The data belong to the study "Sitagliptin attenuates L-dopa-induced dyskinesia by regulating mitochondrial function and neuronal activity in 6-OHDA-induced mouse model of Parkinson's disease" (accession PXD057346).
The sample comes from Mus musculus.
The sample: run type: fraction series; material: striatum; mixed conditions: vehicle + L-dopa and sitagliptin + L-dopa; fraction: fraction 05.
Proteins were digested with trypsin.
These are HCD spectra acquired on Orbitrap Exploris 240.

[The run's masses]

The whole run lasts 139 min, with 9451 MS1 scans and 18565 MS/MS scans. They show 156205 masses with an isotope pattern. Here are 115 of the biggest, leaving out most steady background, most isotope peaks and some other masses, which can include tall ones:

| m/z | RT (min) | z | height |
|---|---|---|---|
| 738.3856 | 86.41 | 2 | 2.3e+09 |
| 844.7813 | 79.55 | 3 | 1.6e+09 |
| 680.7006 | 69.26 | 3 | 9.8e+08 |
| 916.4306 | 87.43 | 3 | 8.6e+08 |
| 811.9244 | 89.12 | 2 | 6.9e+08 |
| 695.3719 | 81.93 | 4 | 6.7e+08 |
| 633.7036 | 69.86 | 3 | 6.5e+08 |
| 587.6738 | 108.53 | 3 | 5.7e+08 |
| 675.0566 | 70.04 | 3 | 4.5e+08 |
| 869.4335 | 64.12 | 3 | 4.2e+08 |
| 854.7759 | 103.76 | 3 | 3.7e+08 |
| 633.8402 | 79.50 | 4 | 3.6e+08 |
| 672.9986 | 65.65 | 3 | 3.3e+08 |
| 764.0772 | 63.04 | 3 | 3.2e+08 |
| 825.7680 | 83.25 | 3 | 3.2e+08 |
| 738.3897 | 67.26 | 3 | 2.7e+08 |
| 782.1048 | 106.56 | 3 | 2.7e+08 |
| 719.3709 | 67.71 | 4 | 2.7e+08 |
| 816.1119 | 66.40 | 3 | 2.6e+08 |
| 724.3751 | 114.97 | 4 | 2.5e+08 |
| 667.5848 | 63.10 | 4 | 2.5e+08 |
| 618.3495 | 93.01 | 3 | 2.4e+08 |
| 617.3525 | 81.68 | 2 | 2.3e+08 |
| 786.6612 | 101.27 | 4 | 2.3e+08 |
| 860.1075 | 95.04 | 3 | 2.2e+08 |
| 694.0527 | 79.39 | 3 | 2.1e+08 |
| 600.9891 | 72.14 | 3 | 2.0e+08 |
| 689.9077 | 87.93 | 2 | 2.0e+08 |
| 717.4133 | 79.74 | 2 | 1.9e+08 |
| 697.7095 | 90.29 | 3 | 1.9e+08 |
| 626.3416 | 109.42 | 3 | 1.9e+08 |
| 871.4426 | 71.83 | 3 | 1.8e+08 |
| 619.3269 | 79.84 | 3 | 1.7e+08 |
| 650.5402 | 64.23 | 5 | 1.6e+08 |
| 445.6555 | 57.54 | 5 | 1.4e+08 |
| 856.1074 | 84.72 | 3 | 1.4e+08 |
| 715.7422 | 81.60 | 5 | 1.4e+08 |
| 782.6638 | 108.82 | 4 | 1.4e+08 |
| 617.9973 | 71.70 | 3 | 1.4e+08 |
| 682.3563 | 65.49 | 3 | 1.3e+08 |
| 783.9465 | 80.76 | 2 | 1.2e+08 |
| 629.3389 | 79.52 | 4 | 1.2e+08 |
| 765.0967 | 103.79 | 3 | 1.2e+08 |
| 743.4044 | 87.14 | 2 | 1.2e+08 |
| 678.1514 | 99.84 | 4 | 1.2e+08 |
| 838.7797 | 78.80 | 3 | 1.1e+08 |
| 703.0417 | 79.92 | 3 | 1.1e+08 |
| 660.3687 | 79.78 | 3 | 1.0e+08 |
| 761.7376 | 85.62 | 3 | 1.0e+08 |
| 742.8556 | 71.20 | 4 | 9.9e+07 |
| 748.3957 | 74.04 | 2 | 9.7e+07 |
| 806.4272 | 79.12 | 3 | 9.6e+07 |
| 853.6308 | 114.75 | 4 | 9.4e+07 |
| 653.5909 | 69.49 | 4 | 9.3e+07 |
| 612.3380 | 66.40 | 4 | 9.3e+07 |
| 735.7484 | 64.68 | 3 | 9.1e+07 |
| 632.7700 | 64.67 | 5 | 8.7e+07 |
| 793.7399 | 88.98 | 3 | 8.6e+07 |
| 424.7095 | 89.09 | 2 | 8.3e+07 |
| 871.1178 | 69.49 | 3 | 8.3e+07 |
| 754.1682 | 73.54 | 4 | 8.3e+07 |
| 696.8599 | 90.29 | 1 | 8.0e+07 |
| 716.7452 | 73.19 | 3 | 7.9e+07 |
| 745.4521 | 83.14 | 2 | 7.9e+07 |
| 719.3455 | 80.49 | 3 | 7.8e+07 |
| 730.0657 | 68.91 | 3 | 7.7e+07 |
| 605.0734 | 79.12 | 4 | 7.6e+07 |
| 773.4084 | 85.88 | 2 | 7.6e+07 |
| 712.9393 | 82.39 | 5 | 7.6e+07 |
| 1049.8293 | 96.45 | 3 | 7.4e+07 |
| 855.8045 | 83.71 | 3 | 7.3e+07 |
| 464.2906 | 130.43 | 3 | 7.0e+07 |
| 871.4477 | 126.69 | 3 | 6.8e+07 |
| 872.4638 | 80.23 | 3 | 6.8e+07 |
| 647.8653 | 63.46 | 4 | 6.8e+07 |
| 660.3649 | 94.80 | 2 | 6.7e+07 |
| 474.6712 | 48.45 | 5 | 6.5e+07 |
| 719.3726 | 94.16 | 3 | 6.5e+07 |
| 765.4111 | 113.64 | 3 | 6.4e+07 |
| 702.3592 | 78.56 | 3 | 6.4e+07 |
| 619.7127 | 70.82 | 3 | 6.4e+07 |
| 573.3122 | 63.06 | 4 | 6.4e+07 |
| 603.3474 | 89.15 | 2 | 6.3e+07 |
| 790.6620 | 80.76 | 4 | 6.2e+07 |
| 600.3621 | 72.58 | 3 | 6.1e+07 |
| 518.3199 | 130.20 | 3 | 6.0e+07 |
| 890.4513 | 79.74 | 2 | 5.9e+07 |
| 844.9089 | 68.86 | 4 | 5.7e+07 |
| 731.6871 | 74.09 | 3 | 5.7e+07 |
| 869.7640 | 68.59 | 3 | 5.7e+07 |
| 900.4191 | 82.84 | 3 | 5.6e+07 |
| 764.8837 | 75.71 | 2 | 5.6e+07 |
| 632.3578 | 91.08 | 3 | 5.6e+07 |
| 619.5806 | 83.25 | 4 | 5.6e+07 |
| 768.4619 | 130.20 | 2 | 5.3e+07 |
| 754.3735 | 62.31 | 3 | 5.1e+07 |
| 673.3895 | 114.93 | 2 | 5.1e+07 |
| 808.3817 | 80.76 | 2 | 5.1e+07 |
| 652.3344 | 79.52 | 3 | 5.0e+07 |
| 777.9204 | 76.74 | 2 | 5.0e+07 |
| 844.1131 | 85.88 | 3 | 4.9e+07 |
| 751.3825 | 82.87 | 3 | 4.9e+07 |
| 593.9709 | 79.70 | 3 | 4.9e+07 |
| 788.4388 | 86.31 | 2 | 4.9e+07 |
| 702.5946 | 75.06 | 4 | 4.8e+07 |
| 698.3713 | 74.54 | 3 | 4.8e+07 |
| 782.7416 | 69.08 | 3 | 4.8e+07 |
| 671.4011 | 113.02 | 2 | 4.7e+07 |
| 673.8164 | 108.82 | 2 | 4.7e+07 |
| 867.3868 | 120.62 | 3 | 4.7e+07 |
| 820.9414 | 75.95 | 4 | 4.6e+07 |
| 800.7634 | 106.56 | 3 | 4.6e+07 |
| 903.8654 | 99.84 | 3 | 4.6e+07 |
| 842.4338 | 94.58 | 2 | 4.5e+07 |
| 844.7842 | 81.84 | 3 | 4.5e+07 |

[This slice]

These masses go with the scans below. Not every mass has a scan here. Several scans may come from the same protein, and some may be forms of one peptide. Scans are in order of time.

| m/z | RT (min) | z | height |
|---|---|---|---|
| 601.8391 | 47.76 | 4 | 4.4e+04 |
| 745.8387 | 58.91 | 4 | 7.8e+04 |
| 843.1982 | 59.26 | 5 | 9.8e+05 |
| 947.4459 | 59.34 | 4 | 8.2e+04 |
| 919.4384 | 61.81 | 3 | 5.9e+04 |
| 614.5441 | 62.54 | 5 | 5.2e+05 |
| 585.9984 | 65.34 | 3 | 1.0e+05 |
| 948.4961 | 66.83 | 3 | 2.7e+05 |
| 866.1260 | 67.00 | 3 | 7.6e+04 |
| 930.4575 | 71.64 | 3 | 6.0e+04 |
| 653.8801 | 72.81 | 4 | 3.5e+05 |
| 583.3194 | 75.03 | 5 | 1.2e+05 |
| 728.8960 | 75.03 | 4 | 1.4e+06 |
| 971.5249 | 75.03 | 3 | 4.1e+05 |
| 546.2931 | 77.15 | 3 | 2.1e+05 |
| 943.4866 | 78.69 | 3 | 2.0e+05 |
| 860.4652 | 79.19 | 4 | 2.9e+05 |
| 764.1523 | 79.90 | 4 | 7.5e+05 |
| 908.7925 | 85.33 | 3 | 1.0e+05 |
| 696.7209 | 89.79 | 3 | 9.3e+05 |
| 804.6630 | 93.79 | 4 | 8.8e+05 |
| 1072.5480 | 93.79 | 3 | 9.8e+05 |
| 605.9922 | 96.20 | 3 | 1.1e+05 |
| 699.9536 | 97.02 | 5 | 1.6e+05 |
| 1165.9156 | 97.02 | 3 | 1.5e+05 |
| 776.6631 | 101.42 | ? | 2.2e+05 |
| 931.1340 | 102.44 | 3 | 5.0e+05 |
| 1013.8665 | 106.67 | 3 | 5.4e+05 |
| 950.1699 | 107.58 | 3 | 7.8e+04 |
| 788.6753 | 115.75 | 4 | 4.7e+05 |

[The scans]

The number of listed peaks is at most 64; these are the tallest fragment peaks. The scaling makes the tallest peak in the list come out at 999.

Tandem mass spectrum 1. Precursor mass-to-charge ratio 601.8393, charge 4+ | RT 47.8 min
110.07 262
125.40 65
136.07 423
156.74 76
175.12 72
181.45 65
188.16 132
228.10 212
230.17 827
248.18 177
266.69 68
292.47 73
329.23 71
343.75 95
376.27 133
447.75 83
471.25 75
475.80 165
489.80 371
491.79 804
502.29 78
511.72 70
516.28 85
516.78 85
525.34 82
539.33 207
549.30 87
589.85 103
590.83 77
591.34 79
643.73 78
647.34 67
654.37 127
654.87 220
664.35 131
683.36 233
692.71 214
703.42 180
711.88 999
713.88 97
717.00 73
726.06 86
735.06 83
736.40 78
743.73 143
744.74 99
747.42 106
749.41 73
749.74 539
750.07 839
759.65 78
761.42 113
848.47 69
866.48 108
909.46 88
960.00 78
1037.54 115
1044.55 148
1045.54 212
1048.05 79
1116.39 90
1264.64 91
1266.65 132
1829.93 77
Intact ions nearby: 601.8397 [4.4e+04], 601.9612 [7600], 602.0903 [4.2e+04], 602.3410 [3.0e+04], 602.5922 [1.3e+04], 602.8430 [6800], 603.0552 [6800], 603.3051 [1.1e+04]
Peak assignments: 136.07 (imm. Y), 230.17 (intact tag), 266.69 (y2^2), 329.23 (b1), 343.75 (b2^2), 376.27 (y1), 489.80 (b4^2), 491.79 (y6^2), 539.33 (b5^2), 549.30 (y7^2), 589.85 (b6^2), 654.37 (b7^2), 664.35 (y9^2), 692.71 (y13^3), 703.42 (y4-17), 711.88 (b8^2), 713.88 (y10^2), 761.42 (b9^2), 866.48 (y5-17)
Possible peptides:
1) [+229.1629]-VK[+229.1629]YEVTEDVYTSRK[+229.1629], near certain

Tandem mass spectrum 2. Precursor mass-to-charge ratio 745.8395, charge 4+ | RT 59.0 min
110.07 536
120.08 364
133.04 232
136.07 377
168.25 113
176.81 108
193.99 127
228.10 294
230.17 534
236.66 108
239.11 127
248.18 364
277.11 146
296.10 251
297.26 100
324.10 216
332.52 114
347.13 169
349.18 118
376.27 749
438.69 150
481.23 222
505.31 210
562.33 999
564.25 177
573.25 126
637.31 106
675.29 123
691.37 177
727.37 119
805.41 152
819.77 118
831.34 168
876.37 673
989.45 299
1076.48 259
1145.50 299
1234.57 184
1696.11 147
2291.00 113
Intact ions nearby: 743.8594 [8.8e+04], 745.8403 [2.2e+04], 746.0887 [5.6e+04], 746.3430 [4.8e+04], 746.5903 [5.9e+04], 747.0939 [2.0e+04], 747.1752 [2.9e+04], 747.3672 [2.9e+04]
Peak assignments: 120.08 (imm. F), 133.04 (imm. C(cam)), 136.07 (imm. Y), 230.17 (intact tag), 277.11 (int. FE), 296.10 (int. C[+57.0215]Y-28), 324.10 (int. C[+57.0215]Y), 347.13 (int. SVC[+57.0215]), 376.27 (y1), 438.69 (b9^2), 505.31 (y2), 562.33 (y3), 573.25 (b12-18^2), 675.29 (b7), 691.37 (y4), 805.41 (y5), 876.37 (b9), 989.45 (b10), 1076.48 (b11), 1145.50 (b21^2)
Possible peptides:
1) TSGGRSESNLSSVC[+57.0215]YIFESNNEGEK[+229.1629], very likely

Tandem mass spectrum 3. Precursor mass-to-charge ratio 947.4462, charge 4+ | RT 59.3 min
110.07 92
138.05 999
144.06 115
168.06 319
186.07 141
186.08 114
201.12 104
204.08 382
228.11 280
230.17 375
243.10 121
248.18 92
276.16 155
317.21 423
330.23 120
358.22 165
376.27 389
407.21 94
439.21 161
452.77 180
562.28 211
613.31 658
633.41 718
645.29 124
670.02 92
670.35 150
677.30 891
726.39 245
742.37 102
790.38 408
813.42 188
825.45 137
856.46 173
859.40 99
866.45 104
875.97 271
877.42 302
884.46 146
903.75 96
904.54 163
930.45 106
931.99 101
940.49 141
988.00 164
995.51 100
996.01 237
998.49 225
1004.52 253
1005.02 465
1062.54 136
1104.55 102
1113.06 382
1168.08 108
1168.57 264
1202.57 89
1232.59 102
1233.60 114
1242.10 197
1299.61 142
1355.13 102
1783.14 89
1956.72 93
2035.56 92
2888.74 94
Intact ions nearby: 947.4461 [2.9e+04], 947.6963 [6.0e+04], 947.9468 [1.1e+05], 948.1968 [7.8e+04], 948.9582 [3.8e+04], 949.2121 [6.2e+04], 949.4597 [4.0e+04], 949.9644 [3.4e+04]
Peak assignments: 186.08 (int. AN), 201.12 (int. LS), 230.17 (intact tag), 243.10 (int. NQ), 317.21 (y3^2), 330.23 (a1), 358.22 (b1), 376.27 (y1), 452.77 (y5^2), 562.28 (b3), 613.31 (b4-64), 633.41 (y3), 670.02 (y14^3), 670.35 (y14^3 isotope), 677.30 (b4), 726.39 (b5-64), 790.38 (b5), 813.42 (b6-64), 825.45 (y11^2), 859.40 (b6-18), 875.97 (y12^2), 877.42 (b6), 884.46 (b7-64), 904.54 (y5), 930.45 (b7-18), 931.99 (y13-17^2), 940.49 (y13^2), 995.51 (y14-18^2), 996.01 (y14-17^2), 998.49 (b8-64), 1004.52 (y14^2), 1005.02 (y14^2 isotope), 1168.08 (y17-18^2), 1168.57 (y17-17^2), 1232.59 (y18-18^2)
Possible peptides:
1) [+229.1629]-QGM[+15.9949]DLSANQDEETDQETFQLEIDRDTRK[+229.1629], very likely

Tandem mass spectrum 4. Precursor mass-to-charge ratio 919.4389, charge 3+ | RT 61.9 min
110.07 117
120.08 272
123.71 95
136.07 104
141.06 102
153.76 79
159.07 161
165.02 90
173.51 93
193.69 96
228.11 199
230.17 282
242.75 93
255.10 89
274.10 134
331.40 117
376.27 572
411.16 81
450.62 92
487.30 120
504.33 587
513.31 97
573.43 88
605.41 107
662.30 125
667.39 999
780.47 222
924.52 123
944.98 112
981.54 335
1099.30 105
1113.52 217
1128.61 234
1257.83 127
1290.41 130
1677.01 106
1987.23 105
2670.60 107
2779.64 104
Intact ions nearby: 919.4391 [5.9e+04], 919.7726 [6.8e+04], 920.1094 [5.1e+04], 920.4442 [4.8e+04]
Peak assignments: none made
Possible peptides: not identified

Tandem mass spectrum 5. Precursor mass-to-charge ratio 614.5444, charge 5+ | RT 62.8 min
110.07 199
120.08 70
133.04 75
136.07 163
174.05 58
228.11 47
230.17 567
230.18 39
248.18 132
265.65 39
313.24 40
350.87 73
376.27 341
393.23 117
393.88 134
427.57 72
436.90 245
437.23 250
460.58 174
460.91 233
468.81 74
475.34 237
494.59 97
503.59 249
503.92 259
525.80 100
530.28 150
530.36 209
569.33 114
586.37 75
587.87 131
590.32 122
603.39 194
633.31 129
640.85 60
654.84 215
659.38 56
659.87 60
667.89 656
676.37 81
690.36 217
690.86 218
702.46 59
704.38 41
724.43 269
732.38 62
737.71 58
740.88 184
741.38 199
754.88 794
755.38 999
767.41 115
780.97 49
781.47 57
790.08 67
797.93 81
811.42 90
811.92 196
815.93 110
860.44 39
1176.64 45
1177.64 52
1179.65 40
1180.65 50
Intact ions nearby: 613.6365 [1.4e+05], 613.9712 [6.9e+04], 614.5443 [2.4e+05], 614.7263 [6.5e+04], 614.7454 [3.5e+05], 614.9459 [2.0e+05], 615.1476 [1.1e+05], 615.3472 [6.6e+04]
Peak assignments: 110.07 (imm. H), 133.04 (imm. C(cam)), 136.07 (imm. Y), 230.17 (intact tag), 265.65 (b2^2), 350.87 (b4^3), 376.27 (y1), 393.23 (b1), 393.88 (b5^3), 436.90 (b6^3), 437.23 (b6^3 isotope), 460.58 (b7^3), 460.91 (b7^3 isotope), 475.34 (y2), 503.59 (b8^3), 503.92 (b8^3 isotope), 525.80 (b4^2), 530.28 (b2), 530.36 (y5^2), 586.37 (y3-17), 587.87 (y6^2), 590.32 (b5^2), 603.39 (y3), 633.31 (int. C[+57.0215]DK[+229.1629]), 654.84 (b6^2), 659.38 (y7-17^2), 659.87 (y7-17^2 isotope), 667.89 (y7^2), 690.36 (b7^2), 690.86 (b7^2 isotope), 702.46 (y4), 724.43 (y8^2), 732.38 (int. C[+57.0215]DK[+229.1629]V), 754.88 (b8^2), 755.38 (b8^2 isotope), 780.97 (y9^2), 781.47 (y9^2 isotope), 811.42 (b9^2), 1179.65 (b5), 1180.65 (b5 isotope)
Possible peptides:
1) [+229.1629]-YHYK[+229.1629]EEAEIIC[+57.0215]DK[+229.1629]VQVK[+229.1629], near certain

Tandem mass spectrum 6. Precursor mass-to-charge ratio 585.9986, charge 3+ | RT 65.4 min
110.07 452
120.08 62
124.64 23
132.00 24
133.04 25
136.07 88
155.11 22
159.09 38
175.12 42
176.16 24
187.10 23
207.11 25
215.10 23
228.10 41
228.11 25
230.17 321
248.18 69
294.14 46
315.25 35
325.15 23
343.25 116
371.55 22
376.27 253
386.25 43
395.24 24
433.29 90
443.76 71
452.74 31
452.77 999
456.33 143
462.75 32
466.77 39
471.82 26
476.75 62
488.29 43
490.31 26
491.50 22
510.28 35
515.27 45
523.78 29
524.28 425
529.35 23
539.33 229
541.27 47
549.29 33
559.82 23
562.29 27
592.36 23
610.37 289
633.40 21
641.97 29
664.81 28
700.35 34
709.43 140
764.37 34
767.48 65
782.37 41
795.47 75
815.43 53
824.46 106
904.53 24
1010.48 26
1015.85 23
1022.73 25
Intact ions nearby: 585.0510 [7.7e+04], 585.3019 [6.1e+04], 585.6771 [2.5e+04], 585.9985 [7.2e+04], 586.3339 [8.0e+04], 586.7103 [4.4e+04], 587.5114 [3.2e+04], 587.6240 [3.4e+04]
Peak assignments: 110.07 (imm. H), 136.07 (imm. Y), 187.10 (int. DV-28), 215.10 (int. DV), 230.17 (intact tag), 315.25 (a1), 343.25 (b1), 376.27 (y1), 456.33 (b2), 466.77 (b6^2), 515.27 (b7-18^2), 524.28 (b7^2), 539.33 (y2), 592.36 (y3-18), 610.37 (y3), 709.43 (y4), 767.48 (a5), 795.47 (b5), 824.46 (y5)
Possible peptides:
1) [+229.1629]-IIEN[-17.0265]LHDVAYK[+229.1629], likely

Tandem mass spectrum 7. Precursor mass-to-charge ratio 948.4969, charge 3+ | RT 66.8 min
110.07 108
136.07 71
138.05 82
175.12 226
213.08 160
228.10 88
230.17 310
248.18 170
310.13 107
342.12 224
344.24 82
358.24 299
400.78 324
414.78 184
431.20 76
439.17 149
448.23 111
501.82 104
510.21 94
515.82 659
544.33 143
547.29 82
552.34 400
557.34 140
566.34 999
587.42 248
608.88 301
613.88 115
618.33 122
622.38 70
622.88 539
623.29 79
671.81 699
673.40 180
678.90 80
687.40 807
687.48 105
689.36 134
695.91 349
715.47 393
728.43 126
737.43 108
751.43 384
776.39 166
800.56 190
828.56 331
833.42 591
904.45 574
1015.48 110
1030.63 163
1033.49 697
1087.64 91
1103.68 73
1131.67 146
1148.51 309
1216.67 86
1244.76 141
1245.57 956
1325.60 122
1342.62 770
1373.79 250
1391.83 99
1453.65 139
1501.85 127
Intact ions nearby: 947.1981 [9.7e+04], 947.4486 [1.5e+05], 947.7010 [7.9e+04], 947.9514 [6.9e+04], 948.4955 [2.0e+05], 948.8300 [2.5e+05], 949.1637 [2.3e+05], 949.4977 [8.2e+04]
Peak assignments: 175.12 (y1), 213.08 (int. PD), 230.17 (intact tag), 310.13 (int. PPD), 342.12 (int. PDE), 358.24 (b2^2), 414.78 (b3^2), 431.20 (y3-17), 439.17 (int. PPDE), 448.23 (y3), 510.21 (int. PPDEA), 515.82 (b4^2), 547.29 (y4), 557.34 (b5-18^2), 566.34 (b5^2), 587.42 (b1), 613.88 (b6-18^2), 618.33 (y5), 622.88 (b6^2), 623.29 (y12^2), 671.81 (y13^2), 687.40 (b7^2), 687.48 (a2), 689.36 (y6), 715.47 (b2), 751.43 (b8^2), 776.39 (y7), 800.56 (a3), 828.56 (b3), 833.42 (y8), 904.45 (y9), 1015.48 (y10-18), 1030.63 (b4), 1033.49 (y10), 1103.68 (a5), 1131.67 (b5), 1148.51 (y11), 1244.76 (b6), 1245.57 (y12), 1325.60 (y13-17), 1342.62 (y13), 1373.79 (b7), 1453.65 (y14-17), 1501.85 (b8)
Possible peptides:
1) [+229.1629]-K[+229.1629]QIW[+15.9949]TLEQPPDEAGSAAVC[+57.0215]LR, very likely

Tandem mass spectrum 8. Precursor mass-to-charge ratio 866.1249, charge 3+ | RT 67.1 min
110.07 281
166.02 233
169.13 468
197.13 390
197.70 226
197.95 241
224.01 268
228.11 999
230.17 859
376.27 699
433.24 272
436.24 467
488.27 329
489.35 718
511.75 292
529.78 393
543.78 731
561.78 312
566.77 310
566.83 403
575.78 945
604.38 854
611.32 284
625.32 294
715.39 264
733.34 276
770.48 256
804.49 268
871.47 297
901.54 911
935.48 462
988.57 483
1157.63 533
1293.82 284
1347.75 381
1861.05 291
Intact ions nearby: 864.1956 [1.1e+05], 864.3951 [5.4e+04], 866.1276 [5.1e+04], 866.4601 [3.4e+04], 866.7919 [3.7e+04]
Peak assignments: 230.17 (intact tag), 376.27 (y1), 489.35 (y2), 511.75 (b7^2), 566.77 (b8-18^2), 575.78 (b8^2), 604.38 (y3), 625.32 (b9^2), 804.49 (y5), 871.47 (b6-64), 901.54 (y6), 935.48 (b6), 988.57 (y7), 1347.75 (y10)
Possible peptides:
1) [+229.1629]-RSLSM[+15.9949]DSQVPVYSPSIDLK[+229.1629], near certain

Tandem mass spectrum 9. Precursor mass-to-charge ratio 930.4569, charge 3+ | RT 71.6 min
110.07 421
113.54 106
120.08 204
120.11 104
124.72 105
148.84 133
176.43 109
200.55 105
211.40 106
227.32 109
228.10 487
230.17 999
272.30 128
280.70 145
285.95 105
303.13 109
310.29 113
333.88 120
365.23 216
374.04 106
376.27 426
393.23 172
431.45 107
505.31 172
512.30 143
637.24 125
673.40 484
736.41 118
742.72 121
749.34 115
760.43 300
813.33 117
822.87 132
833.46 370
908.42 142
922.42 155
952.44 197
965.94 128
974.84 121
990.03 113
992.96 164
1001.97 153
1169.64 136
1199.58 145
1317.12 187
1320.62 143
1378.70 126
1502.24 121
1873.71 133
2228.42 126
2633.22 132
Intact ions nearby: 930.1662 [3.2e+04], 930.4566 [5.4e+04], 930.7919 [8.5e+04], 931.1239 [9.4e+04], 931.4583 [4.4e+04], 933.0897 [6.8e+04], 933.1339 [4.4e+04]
Peak assignments: 120.08 (imm. F), 230.17 (intact tag), 365.23 (a1), 376.27 (y1), 393.23 (b1), 505.31 (y2), 512.30 (a2), 673.40 (y4), 749.34 (b11^2), 760.43 (y5), 822.87 (b12^2), 922.42 (b14^2), 965.94 (b15^2), 1320.62 (b10-17)
Possible peptides:
1) [+229.1629]-YFGGTEDRLS[-18.0106]C[+57.0215]FAQSVSPAEK[+229.1629], long shot
2) [+229.1629]-YFGGT[-18.0106]EDRLSC[+57.0215]FAQSVSPAEK[+229.1629], long shot
3) [+229.1629]-YFGGTED[-18.0106]RLSC[+57.0215]FAQSVSPAEK[+229.1629], long shot
Same sequence; the site is what is uncertain.

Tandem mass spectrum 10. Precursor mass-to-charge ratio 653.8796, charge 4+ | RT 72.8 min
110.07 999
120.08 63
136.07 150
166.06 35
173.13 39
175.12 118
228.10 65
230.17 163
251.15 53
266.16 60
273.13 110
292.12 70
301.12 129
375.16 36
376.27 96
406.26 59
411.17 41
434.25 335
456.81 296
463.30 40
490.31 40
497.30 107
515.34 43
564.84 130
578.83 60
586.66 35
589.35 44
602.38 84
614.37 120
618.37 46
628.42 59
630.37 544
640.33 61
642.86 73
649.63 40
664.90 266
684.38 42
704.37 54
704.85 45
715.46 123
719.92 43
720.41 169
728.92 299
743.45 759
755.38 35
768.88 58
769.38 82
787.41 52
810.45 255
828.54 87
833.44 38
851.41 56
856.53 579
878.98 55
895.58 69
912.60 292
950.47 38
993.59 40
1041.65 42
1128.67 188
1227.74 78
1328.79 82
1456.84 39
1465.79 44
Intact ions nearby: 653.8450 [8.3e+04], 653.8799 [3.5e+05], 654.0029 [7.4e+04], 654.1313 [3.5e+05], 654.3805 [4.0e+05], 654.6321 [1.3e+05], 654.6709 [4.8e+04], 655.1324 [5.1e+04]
Peak assignments: 110.07 (imm. H), 120.08 (imm. F), 136.07 (imm. Y), 175.12 (y1), 230.17 (intact tag), 251.15 (int. LH), 273.13 (int. HY-28), 292.12 (int. YQ), 301.12 (int. HY), 406.26 (a2), 434.25 (b2), 456.81 (y6^2), 497.30 (b7^2), 515.34 (y2-17), 564.84 (y8^2), 578.83 (b8^2), 602.38 (a4), 614.37 (y9^2), 628.42 (y3-17), 630.37 (b4), 642.86 (b9^2), 649.63 (p-17^4), 664.90 (y10^2), 684.38 (b10-18^2), 715.46 (a5), 719.92 (y11-18^2), 720.41 (y11-17^2), 728.92 (y11^2), 743.45 (b5), 810.45 (y12^2), 828.54 (a6), 856.53 (b6), 878.98 (y13^2), 895.58 (y6-17), 912.60 (y6), 993.59 (b7), 1041.65 (y7), 1128.67 (y8), 1227.74 (y9), 1328.79 (y10), 1456.84 (y11)
Possible peptides:
1) [+229.1629]-GFPVLLHYQTVSEPAVIK[+229.1629]R, near certain

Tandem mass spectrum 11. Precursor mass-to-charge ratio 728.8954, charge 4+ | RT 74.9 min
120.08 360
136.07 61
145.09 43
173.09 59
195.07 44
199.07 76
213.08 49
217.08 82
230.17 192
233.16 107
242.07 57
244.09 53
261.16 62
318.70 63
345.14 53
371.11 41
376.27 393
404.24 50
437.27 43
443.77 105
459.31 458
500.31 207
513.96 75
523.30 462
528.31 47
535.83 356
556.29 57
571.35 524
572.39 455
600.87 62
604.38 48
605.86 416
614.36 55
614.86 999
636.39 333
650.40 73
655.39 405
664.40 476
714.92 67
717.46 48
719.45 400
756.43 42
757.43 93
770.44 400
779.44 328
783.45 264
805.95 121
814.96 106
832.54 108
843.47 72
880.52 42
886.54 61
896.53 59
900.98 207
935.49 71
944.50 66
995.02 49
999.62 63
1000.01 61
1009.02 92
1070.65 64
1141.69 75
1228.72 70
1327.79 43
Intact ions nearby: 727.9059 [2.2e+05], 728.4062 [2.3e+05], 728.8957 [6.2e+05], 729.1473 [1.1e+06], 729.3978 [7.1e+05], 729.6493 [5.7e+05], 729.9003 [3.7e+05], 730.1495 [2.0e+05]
Peak assignments: 120.08 (imm. F), 145.09 (int. TA-28), 173.09 (int. TA), 199.07 (int. SE-18), 217.08 (int. SE), 230.17 (intact tag), 233.16 (int. LF-28), 244.09 (int. AGD), 261.16 (int. LF), 318.70 (y3^2), 345.14 (int. TAGD), 376.27 (y1), 443.77 (b4^2), 459.31 (y2-64), 500.31 (b5^2), 523.30 (y2), 535.83 (b6^2), 571.35 (b7^2), 572.39 (y3-64), 605.86 (b8-18^2), 614.86 (b8^2), 636.39 (y3), 655.39 (b9-18^2), 664.40 (b9^2), 719.45 (y4-64), 770.44 (b11-18^2), 779.44 (b11^2), 783.45 (y4), 805.95 (b12-18^2), 814.96 (b12^2), 832.54 (y5-64), 843.47 (b13^2), 886.54 (b4), 896.53 (y5), 900.98 (b14^2), 935.49 (b15-18^2), 944.50 (b15^2), 999.62 (b5), 1000.01 (b16-18^2), 1009.02 (b16^2), 1070.65 (b6), 1141.69 (b7), 1228.72 (b8), 1327.79 (b9)
Possible peptides:
1) [+229.1629]-K[+229.1629]NGQLAASVETAGDSELFLM[+15.9949]K[+229.1629], near certain

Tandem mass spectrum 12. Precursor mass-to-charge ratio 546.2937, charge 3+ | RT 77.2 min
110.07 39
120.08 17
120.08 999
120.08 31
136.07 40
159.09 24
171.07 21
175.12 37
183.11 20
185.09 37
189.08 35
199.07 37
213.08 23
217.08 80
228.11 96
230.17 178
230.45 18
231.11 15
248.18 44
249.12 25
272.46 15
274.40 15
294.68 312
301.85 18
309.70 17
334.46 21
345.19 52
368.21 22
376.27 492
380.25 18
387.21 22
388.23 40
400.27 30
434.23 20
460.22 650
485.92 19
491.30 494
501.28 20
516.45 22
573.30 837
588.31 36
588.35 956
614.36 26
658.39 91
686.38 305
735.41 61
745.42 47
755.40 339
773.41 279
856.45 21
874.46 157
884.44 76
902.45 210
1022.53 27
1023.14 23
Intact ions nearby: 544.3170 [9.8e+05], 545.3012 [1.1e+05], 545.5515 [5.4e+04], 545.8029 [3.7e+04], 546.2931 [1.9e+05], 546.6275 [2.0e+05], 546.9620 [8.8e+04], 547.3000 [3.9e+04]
Peak assignments: 120.08 (imm. F), 185.09 (int. PD-28), 189.08 (int. SE-28), 199.07 (int. SE-18), 213.08 (int. PD), 217.08 (int. SE), 230.17 (intact tag), 294.68 (y3^2), 345.19 (b1), 368.21 (y4^2), 376.27 (y1), 460.22 (b2), 491.30 (y2), 573.30 (b3), 588.35 (y3), 658.39 (a4), 686.38 (b4), 735.41 (y4), 745.42 (a5), 755.40 (b5-18), 773.41 (b5), 874.46 (a6), 884.44 (b6-18), 902.45 (b6)
Possible peptides:
1) [+229.1629]-DDLLSEFPDK[+229.1629], toss-up
2) [+229.1629]-DDLISEFPDK[+229.1629], toss-up
The sequence fits with Ile and with Leu.

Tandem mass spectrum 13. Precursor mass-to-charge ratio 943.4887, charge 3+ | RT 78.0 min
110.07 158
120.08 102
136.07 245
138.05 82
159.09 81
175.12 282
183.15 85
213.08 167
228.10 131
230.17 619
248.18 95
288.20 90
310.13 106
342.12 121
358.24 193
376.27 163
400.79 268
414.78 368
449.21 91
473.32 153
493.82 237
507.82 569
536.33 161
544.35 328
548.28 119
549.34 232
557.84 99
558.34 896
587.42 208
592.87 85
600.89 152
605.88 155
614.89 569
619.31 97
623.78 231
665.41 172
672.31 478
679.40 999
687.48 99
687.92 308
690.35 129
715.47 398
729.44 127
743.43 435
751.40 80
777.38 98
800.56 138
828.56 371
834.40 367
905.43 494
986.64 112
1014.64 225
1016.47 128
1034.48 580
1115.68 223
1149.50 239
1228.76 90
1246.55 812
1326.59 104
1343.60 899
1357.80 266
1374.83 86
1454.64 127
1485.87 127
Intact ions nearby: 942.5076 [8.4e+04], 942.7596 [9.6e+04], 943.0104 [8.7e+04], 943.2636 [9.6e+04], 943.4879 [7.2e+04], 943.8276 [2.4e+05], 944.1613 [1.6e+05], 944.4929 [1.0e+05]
Peak assignments: none made
Possible peptides: no peptide assigned

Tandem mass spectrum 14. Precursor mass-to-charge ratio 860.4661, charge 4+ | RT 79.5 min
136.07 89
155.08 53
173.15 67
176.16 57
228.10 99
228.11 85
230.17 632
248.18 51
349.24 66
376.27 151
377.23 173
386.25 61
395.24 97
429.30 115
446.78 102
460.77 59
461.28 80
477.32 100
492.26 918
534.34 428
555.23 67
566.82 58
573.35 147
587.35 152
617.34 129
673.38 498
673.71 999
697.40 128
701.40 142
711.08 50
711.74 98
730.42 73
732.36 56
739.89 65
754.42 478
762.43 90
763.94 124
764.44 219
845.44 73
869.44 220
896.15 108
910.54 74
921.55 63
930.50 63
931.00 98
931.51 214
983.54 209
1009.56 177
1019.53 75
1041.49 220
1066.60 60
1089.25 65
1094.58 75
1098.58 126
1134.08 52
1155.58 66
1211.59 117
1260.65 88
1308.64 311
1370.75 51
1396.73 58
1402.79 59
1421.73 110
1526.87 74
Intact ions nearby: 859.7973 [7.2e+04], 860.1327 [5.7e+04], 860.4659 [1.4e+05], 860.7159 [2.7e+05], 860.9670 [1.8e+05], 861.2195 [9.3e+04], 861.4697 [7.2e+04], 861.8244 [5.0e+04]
Peak assignments: 136.07 (imm. Y), 155.08 (int. PG), 230.17 (intact tag), 349.24 (a1), 376.27 (y1), 377.23 (b1), 429.30 (int. AK[+229.1629]), 460.77 (b4^2), 477.32 (y2), 492.26 (b2), 534.34 (y3), 555.23 (int. PGLGDD), 587.35 (b7^2), 617.34 (int. DSK[+229.1629]G), 673.38 (b13^3), 673.71 (b13^3 isotope), 697.40 (y4), 701.40 (b9^2), 711.08 (b14^3), 754.42 (y5), 762.43 (b16^3), 869.44 (y6), 1009.56 (b13^2), 1019.53 (y16^2), 1041.49 (y8), 1211.59 (y10), 1308.64 (y11), 1421.73 (y12)
Possible peptides:
1) [+229.1629]-FN[+0.9840]AK[+229.1629]PGVIDSK[+229.1629]GDIPGLGDDGYGTK[+229.1629], near certain

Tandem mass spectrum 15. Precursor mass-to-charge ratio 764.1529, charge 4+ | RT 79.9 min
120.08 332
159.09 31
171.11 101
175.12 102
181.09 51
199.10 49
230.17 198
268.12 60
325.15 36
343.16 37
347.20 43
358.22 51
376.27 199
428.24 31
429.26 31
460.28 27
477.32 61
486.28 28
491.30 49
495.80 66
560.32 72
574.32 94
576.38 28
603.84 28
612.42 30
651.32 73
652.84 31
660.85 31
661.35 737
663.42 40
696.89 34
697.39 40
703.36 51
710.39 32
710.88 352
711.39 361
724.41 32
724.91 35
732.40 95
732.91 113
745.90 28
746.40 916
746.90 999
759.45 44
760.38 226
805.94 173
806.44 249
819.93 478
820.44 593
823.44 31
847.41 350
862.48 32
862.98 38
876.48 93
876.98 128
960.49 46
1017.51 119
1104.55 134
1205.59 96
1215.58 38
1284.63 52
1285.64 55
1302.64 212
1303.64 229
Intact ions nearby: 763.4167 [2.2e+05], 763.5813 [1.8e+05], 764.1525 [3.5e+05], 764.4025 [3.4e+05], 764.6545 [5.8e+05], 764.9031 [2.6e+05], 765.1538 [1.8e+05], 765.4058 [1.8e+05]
Peak assignments: 120.08 (imm. F), 171.11 (int. VA), 175.12 (y1), 181.09 (int. PT-18), 199.10 (int. PT), 230.17 (intact tag), 343.16 (int. PTSG), 347.20 (y3), 358.22 (b1), 429.26 (b2), 460.28 (y4), 486.28 (b3), 495.80 (b5^2), 560.32 (b6^2), 574.32 (y5), 603.84 (b7^2), 652.84 (b8-17^2), 661.35 (b8^2), 703.36 (y6), 710.88 (b9^2), 711.39 (b9^2 isotope), 746.40 (b10^2), 746.90 (b10^2 isotope), 760.38 (y7), 819.93 (b11^2), 820.44 (b11^2 isotope), 847.41 (y8), 876.48 (b12^2), 876.98 (b12^2 isotope), 960.49 (y9), 1017.51 (y10), 1104.55 (y11), 1205.59 (y12), 1284.63 (y13-18), 1285.64 (y13-18 isotope), 1302.64 (y13), 1303.64 (y13 isotope)
Possible peptides:
1) [+229.1629]-QAGFK[+229.1629]ESDVAFIPTSGLSGENLTAR, near certain

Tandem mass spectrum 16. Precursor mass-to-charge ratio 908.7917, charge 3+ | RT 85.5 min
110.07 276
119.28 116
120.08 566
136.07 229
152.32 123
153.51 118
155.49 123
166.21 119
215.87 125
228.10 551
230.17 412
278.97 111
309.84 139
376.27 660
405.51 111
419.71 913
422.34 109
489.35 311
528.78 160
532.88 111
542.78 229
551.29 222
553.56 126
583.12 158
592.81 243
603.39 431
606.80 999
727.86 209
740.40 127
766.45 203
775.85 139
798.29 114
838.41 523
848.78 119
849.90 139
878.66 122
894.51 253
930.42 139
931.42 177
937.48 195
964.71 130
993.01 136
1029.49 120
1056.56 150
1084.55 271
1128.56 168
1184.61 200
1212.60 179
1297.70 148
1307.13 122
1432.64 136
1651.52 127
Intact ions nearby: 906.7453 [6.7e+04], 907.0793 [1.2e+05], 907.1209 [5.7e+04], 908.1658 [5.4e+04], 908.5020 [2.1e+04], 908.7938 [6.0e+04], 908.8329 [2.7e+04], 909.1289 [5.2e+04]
Peak assignments: 120.08 (imm. F), 136.07 (imm. Y), 230.17 (intact tag), 376.27 (y1), 419.71 (b5^2), 489.35 (y2), 542.78 (b7^2), 603.39 (y3), 606.80 (b8^2), 727.86 (b10^2), 766.45 (y4), 838.41 (b5), 849.90 (b12-17^2), 894.51 (y6), 937.48 (b6), 1084.55 (b7), 1184.61 (a8), 1212.60 (b8)
Possible peptides:
1) [+229.1629]-RSSYDVFQLEFNDGAYNIK[+229.1629], near certain

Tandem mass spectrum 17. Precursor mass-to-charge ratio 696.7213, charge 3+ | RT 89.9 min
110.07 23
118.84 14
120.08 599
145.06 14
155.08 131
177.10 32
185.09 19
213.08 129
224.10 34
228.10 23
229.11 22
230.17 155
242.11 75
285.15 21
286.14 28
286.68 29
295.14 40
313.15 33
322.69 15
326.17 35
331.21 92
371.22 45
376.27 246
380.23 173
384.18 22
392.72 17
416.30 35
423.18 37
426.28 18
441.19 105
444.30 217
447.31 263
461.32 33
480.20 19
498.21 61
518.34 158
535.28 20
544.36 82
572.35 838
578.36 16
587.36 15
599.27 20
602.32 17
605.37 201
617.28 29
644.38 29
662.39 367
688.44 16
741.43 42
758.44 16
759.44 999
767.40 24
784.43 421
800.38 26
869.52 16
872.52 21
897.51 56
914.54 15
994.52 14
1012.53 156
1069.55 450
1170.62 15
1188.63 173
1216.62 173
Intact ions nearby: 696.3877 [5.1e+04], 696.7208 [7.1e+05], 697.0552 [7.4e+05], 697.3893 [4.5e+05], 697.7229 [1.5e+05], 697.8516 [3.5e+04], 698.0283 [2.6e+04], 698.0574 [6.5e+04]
Peak assignments: 120.08 (imm. F), 145.06 (int. GS), 155.08 (int. PG), 185.09 (int. PD-28), 213.08 (int. PD), 224.10 (int. PGS-18), 229.11 (int. DL), 230.17 (intact tag), 242.11 (int. PGS), 285.15 (int. LNG), 313.15 (int. PGSA), 322.69 (y5-18^2), 326.17 (int. PDL), 331.21 (b1), 371.22 (y6-18^2), 376.27 (y1), 380.23 (y6^2), 384.18 (int. PGSAA), 416.30 (a2), 426.28 (b2-18), 444.30 (b2), 447.31 (y2), 518.34 (y3), 544.36 (a3), 572.35 (b3), 587.36 (y4-18), 605.37 (y4), 644.38 (y5-18), 662.39 (y5), 741.43 (y6-18), 759.44 (y6), 767.40 (b5-17), 784.43 (b5), 869.52 (a6), 872.52 (y7), 897.51 (b6), 994.52 (b7-17)
Possible peptides:
1) [+229.1629]-TIQPDLNGFIPGSAAK[+229.1629] picked at isotope +1, very likely

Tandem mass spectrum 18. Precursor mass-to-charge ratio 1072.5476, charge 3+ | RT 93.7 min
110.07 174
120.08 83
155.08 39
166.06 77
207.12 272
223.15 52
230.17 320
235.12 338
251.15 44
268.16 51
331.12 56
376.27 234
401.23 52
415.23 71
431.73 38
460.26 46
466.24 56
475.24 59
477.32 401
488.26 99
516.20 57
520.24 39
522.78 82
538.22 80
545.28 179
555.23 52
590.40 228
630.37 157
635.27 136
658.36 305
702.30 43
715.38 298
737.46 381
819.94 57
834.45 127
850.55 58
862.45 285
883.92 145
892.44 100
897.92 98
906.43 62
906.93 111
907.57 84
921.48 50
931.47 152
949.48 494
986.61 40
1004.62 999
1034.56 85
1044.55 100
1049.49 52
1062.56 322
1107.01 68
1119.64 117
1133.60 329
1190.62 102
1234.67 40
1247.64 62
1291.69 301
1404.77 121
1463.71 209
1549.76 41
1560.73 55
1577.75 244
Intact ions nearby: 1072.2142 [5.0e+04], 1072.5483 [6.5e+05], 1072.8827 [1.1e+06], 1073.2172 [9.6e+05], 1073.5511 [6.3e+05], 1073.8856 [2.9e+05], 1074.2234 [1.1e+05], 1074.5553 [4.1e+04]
Peak assignments: 110.07 (imm. H), 120.08 (imm. F), 155.08 (int. PG), 207.12 (int. PH-28), 223.15 (int. HI-28), 230.17 (intact tag), 235.12 (int. PH), 251.15 (int. HI), 268.16 (int. PGI), 331.12 (int. TDN), 376.27 (y1), 401.23 (b2), 415.23 (int. PGIF), 460.26 (a3), 477.32 (y2), 488.26 (b3), 520.24 (int. PHIGD), 545.28 (b4), 590.40 (y3), 630.37 (a5), 635.27 (int. PHIGDD), 658.36 (b5), 715.38 (b6), 737.46 (y4), 819.94 (y13^2), 834.45 (a7), 850.55 (y5), 862.45 (b7), 897.92 (b17-17^2), 906.43 (b17^2), 906.93 (b17^2 isotope), 907.57 (y6), 921.48 (a8), 931.47 (b8-18), 949.48 (b8), 986.61 (y7-18), 1004.62 (y7), 1034.56 (a9), 1044.55 (b9-18), 1062.56 (b9), 1119.64 (y8), 1133.60 (b10), 1190.62 (b11), 1234.67 (y9), 1247.64 (b12), 1291.69 (y10), 1404.77 (y11), 1463.71 (b14), 1549.76 (a15), 1560.73 (b15-17), 1577.75 (b15)
Possible peptides:
1) [+229.1629]-GNSGLGFSIAGGTDNPHIGDDPGIFITK[+229.1629], near certain

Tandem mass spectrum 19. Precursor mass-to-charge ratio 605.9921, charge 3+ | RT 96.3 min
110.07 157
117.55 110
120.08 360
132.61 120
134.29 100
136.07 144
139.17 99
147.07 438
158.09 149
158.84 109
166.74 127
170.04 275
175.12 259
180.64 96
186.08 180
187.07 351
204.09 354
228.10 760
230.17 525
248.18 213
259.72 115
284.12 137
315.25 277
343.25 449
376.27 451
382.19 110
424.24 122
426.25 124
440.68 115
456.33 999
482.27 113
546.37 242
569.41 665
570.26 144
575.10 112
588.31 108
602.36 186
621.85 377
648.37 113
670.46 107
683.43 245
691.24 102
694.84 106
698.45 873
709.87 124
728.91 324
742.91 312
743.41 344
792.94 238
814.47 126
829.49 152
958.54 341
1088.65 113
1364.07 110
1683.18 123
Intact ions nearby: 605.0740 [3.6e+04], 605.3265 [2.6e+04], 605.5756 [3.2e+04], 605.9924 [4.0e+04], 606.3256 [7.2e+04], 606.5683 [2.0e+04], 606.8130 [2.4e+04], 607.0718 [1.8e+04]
Peak assignments: none made
Possible peptides: no confident match

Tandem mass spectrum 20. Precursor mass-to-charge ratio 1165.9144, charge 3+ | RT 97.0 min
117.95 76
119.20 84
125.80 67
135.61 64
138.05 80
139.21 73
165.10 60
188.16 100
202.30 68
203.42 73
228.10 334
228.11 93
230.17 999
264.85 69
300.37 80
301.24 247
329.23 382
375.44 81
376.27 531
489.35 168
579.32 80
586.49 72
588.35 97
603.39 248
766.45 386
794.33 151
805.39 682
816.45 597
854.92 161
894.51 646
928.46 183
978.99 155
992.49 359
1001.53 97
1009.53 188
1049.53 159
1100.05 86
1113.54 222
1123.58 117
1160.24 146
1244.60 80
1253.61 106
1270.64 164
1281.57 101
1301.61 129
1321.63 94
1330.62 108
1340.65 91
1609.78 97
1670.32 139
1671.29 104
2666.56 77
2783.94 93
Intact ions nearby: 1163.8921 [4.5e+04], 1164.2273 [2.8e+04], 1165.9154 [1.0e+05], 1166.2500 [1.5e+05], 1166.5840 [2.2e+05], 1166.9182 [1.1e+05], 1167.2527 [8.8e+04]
Against scan 16, the neutral mass is about 771.37 Da heavier. Recurring here: scan 16's y1, y2, y3, y4 and y6. Moved by the same mass, divided by the ion's charge: scan 16's b5 to 1609.78 (b13 here), b5^2 to 805.39 (b13^2 here), b7^2 to 928.46 (b15^2 here), b8^2 to 992.49 (b16^2 here), b10^2 to 1113.54 (b18^2 here).
Peak assignments: 230.17 (intact tag), 301.24 (a1), 329.23 (b1), 376.27 (y1), 489.35 (y2), 579.32 (b9^2), 588.35 (b4), 603.39 (y3), 766.45 (y4), 805.39 (b13^2), 816.45 (b6), 854.92 (b14^2), 894.51 (y6), 928.46 (b15^2), 992.49 (b16^2), 1001.53 (b8), 1009.53 (y7), 1113.54 (b18^2), 1123.58 (y8), 1160.24 (p-17^3), 1253.61 (y9-17), 1270.64 (y9), 1301.61 (b21^2), 1340.65 (y21^2), 1609.78 (b13)
Possible peptides:
1) [+229.1629]-VTGTLDANRSSYDVFQLEFNDGAYNIK[+229.1629], near certain

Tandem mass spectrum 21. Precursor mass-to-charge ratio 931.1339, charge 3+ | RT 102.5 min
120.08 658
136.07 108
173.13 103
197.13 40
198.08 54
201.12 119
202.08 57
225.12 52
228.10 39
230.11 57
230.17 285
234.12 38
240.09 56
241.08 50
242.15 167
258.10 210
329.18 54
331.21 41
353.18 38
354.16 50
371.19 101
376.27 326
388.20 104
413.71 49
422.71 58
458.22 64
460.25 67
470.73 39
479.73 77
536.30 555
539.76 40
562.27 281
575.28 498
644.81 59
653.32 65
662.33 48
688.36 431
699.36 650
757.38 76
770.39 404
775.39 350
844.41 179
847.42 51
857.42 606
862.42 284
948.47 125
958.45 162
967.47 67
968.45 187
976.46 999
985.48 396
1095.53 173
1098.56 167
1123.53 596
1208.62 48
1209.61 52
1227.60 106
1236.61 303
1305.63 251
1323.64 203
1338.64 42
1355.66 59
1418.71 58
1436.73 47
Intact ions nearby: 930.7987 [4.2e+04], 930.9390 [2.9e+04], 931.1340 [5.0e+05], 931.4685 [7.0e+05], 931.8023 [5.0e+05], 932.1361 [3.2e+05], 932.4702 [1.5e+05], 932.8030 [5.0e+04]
Peak assignments: 120.08 (imm. F), 136.07 (imm. Y), 173.13 (int. LS-28), 201.12 (int. LS), 202.08 (int. SN), 230.11 (int. QE-28), 230.17 (intact tag), 240.09 (int. QE-18), 242.15 (int. LQ), 258.10 (int. QE), 329.18 (int. SLQ), 331.21 (b1), 353.18 (int. LQE-18), 371.19 (int. LQE), 376.27 (y1), 458.22 (int. SLQE), 460.25 (b2), 536.30 (y2), 575.28 (b3), 688.36 (b4), 699.36 (y3), 757.38 (b5-18), 770.39 (y4), 775.39 (b5), 844.41 (b6-18), 857.42 (y5), 862.42 (b6), 948.47 (a7), 958.45 (b7-18), 967.47 (y6-18), 968.45 (y6-17), 976.46 (b7), 985.48 (y6), 1095.53 (a8), 1098.56 (y7), 1123.53 (b8), 1208.62 (a9), 1227.60 (y8), 1236.61 (b9), 1305.63 (b10-18), 1323.64 (b10), 1338.64 (y9-17), 1355.66 (y9), 1418.71 (b11-18), 1436.73 (b11)
Possible peptides:
1) [+229.1629]-TEDLSSNFLSLQEIQSAYC[+57.0215]K[+229.1629], near certain

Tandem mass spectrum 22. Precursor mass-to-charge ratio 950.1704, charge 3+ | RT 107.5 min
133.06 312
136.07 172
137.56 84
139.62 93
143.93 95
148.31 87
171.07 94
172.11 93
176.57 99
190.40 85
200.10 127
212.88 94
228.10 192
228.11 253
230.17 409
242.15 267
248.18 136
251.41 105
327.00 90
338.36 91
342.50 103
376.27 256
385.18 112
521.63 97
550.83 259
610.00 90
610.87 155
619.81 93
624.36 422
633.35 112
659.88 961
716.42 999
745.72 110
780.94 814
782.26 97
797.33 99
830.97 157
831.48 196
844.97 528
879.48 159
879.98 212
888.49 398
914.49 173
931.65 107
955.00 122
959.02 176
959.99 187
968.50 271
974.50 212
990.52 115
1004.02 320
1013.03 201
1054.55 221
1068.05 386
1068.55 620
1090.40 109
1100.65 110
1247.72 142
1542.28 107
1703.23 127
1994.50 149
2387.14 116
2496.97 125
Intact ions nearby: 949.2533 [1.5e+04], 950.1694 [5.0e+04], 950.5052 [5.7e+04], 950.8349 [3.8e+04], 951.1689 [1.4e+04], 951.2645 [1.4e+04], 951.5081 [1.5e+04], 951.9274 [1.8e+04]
Peak assignments: 133.06 (y1), 172.11 (int. AQ-28), 200.10 (int. AQ), 230.17 (intact tag), 242.15 (int. LQ), 385.18 (y4-18), 550.83 (b6^2), 624.36 (b7^2), 659.88 (b8^2), 716.42 (b9^2), 780.94 (b10^2), 844.97 (b11^2), 879.48 (b12-18^2), 879.98 (b12-17^2), 888.49 (b12^2), 959.99 (b13-17^2), 968.50 (b13^2), 1004.02 (b14^2), 1068.05 (b15^2), 1068.55 (b15^2 isotope), 1100.65 (b6), 1247.72 (b7)
Possible peptides:
1) [+229.1629]-VGK[+229.1629]DELFALEQSC[+57.0215]AQVVLQAAN, near certain

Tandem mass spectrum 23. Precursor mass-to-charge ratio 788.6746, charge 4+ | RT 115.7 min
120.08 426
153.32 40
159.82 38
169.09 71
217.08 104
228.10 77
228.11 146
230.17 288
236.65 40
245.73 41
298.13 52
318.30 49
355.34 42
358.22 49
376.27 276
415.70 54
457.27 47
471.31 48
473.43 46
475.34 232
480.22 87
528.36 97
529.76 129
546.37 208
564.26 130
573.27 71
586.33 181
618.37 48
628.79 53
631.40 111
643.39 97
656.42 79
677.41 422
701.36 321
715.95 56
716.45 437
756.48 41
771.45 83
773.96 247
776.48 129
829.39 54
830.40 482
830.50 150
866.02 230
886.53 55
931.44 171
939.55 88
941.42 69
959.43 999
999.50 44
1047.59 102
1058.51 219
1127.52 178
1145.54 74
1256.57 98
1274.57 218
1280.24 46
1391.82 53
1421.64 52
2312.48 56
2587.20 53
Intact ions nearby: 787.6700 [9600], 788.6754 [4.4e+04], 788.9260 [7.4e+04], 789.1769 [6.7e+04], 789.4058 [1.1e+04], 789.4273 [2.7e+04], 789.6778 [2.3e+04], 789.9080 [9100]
Peak assignments: 120.08 (imm. F), 217.08 (int. SE), 230.17 (intact tag), 358.22 (b1), 376.27 (y1), 471.31 (b2), 475.34 (y2), 528.36 (y3-18), 546.37 (y3), 586.33 (b3), 631.40 (y7^2), 643.39 (int. DGLK[+229.1629]), 656.42 (int. GLK[+229.1629]Q), 677.41 (y4), 701.36 (b4), 716.45 (y9^2), 773.96 (y10^2), 776.48 (y5), 830.40 (b5), 830.50 (y11^2), 866.02 (y12^2), 931.44 (a6), 939.55 (y13^2), 941.42 (b6-18), 959.43 (b6), 1047.59 (y15^2), 1058.51 (b7), 1127.52 (b8-18), 1145.54 (b8), 1256.57 (b9-18), 1274.57 (b9), 1421.64 (b10)
Possible peptides:
1) [+229.1629]-QLDDEEVSEFALDGLK[+229.1629]QVMAVK[+229.1629], near certain

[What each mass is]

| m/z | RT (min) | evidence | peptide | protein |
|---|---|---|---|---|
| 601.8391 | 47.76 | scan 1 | [+229.1629]-VK[+229.1629]YEVTEDVYTSRK[+229.1629] | Appl1 |
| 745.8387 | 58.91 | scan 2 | TSGGRSESNLSSVC[+57.0215]YIFESNNEGEK[+229.1629] | Appl1 |
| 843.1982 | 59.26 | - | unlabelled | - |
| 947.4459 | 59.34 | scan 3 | [+229.1629]-QGM[+15.9949]DLSANQDEETDQETFQLEIDRDTRK[+229.1629] | Fscn1 |
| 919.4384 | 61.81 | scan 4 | unlabelled | - |
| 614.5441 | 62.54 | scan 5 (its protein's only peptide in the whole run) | [+229.1629]-YHYK[+229.1629]EEAEIIC[+57.0215]DK[+229.1629]VQVK[+229.1629] | Nanp (rests on one peptide) |
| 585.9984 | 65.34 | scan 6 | [+229.1629]-IIEN[-17.0265]LHDVAYK[+229.1629] (uncertain) | Uqcrc2, if the peptide is right |
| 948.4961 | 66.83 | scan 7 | [+229.1629]-K[+229.1629]QIW[+15.9949]TLEQPPDEAGSAAVC[+57.0215]LR | Fscn1 |
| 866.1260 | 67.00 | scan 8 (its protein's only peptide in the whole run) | [+229.1629]-RSLSM[+15.9949]DSQVPVYSPSIDLK[+229.1629] | Zbtb21 (rests on one peptide) |
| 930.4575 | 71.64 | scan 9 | [+229.1629]-YFGGTEDRLS[-18.0106]C[+57.0215]FAQSVSPAEK[+229.1629] (only a guess) | Fscn1, if the peptide is right |
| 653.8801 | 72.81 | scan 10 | [+229.1629]-GFPVLLHYQTVSEPAVIK[+229.1629]R | Hbs1l |
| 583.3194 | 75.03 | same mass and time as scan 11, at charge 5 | [+229.1629]-K[+229.1629]NGQLAASVETAGDSELFLM[+15.9949]K[+229.1629] | Fscn1 |
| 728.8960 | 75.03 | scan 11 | [+229.1629]-K[+229.1629]NGQLAASVETAGDSELFLM[+15.9949]K[+229.1629] | Fscn1 |
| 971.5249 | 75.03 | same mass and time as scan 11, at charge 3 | [+229.1629]-K[+229.1629]NGQLAASVETAGDSELFLM[+15.9949]K[+229.1629] | Fscn1 |
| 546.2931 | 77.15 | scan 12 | [+229.1629]-DDLLSEFPDK[+229.1629] (I or L uncertain) | Dlg2 (or a close relative) |
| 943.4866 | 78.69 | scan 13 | unlabelled | - |
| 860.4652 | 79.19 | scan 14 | [+229.1629]-FN[+0.9840]AK[+229.1629]PGVIDSK[+229.1629]GDIPGLGDDGYGTK[+229.1629] | Dlg2 |
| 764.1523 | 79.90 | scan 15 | [+229.1629]-QAGFK[+229.1629]ESDVAFIPTSGLSGENLTAR | Hbs1l |
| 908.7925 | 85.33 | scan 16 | [+229.1629]-RSSYDVFQLEFNDGAYNIK[+229.1629] | Fscn1 |
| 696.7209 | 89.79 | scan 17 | [+229.1629]-TIQPDLNGFIPGSAAK[+229.1629] picked at isotope +1 | - |
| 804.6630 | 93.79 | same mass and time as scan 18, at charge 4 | [+229.1629]-GNSGLGFSIAGGTDNPHIGDDPGIFITK[+229.1629] | Dlg2 |
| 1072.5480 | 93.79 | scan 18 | [+229.1629]-GNSGLGFSIAGGTDNPHIGDDPGIFITK[+229.1629] | Dlg2 |
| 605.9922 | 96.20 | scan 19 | unlabelled | - |
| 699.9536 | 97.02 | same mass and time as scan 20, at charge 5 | [+229.1629]-VTGTLDANRSSYDVFQLEFNDGAYNIK[+229.1629] | Fscn1 |
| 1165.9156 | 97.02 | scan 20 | [+229.1629]-VTGTLDANRSSYDVFQLEFNDGAYNIK[+229.1629] | Fscn1 |
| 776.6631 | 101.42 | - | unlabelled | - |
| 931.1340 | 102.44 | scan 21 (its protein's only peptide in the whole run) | [+229.1629]-TEDLSSNFLSLQEIQSAYC[+57.0215]K[+229.1629] | Mtmr12 (rests on one peptide) |
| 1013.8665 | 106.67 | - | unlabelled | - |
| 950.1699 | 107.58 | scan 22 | [+229.1629]-VGK[+229.1629]DELFALEQSC[+57.0215]AQVVLQAAN | Fscn1 |
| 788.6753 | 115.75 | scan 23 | [+229.1629]-QLDDEEVSEFALDGLK[+229.1629]QVMAVK[+229.1629] | Gcn1 |

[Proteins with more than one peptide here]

- Scans 1 and 2: 2 peptides of DCC-interacting protein 13-alpha (Appl1, Q8K3H0). These scans cover residues 159-172 and 589-613 of its 707 residues.
- Scans 3, 7, 11, 16, 20 and 22: 6 peptides of Fascin (Fscn1, Q61553). These scans cover residues 43-63, 248-269, 277-304, 359-379 and 400-426 of its 493 residues. Scan 9 may belong here too.
- Scans 10 and 15: 2 peptides of HBS1-like protein (Hbs1l, Q69ZS7). These scans cover residues 429-453 and 595-613 of its 682 residues.
- Scans 12, 14 and 18: 3 peptides of Disks large homolog 2 (Dlg2, Q91XM9). These scans cover residues 104-131, 615-639 and 677-686 of its 852 residues. 1 of the peptides could also come from a close relative.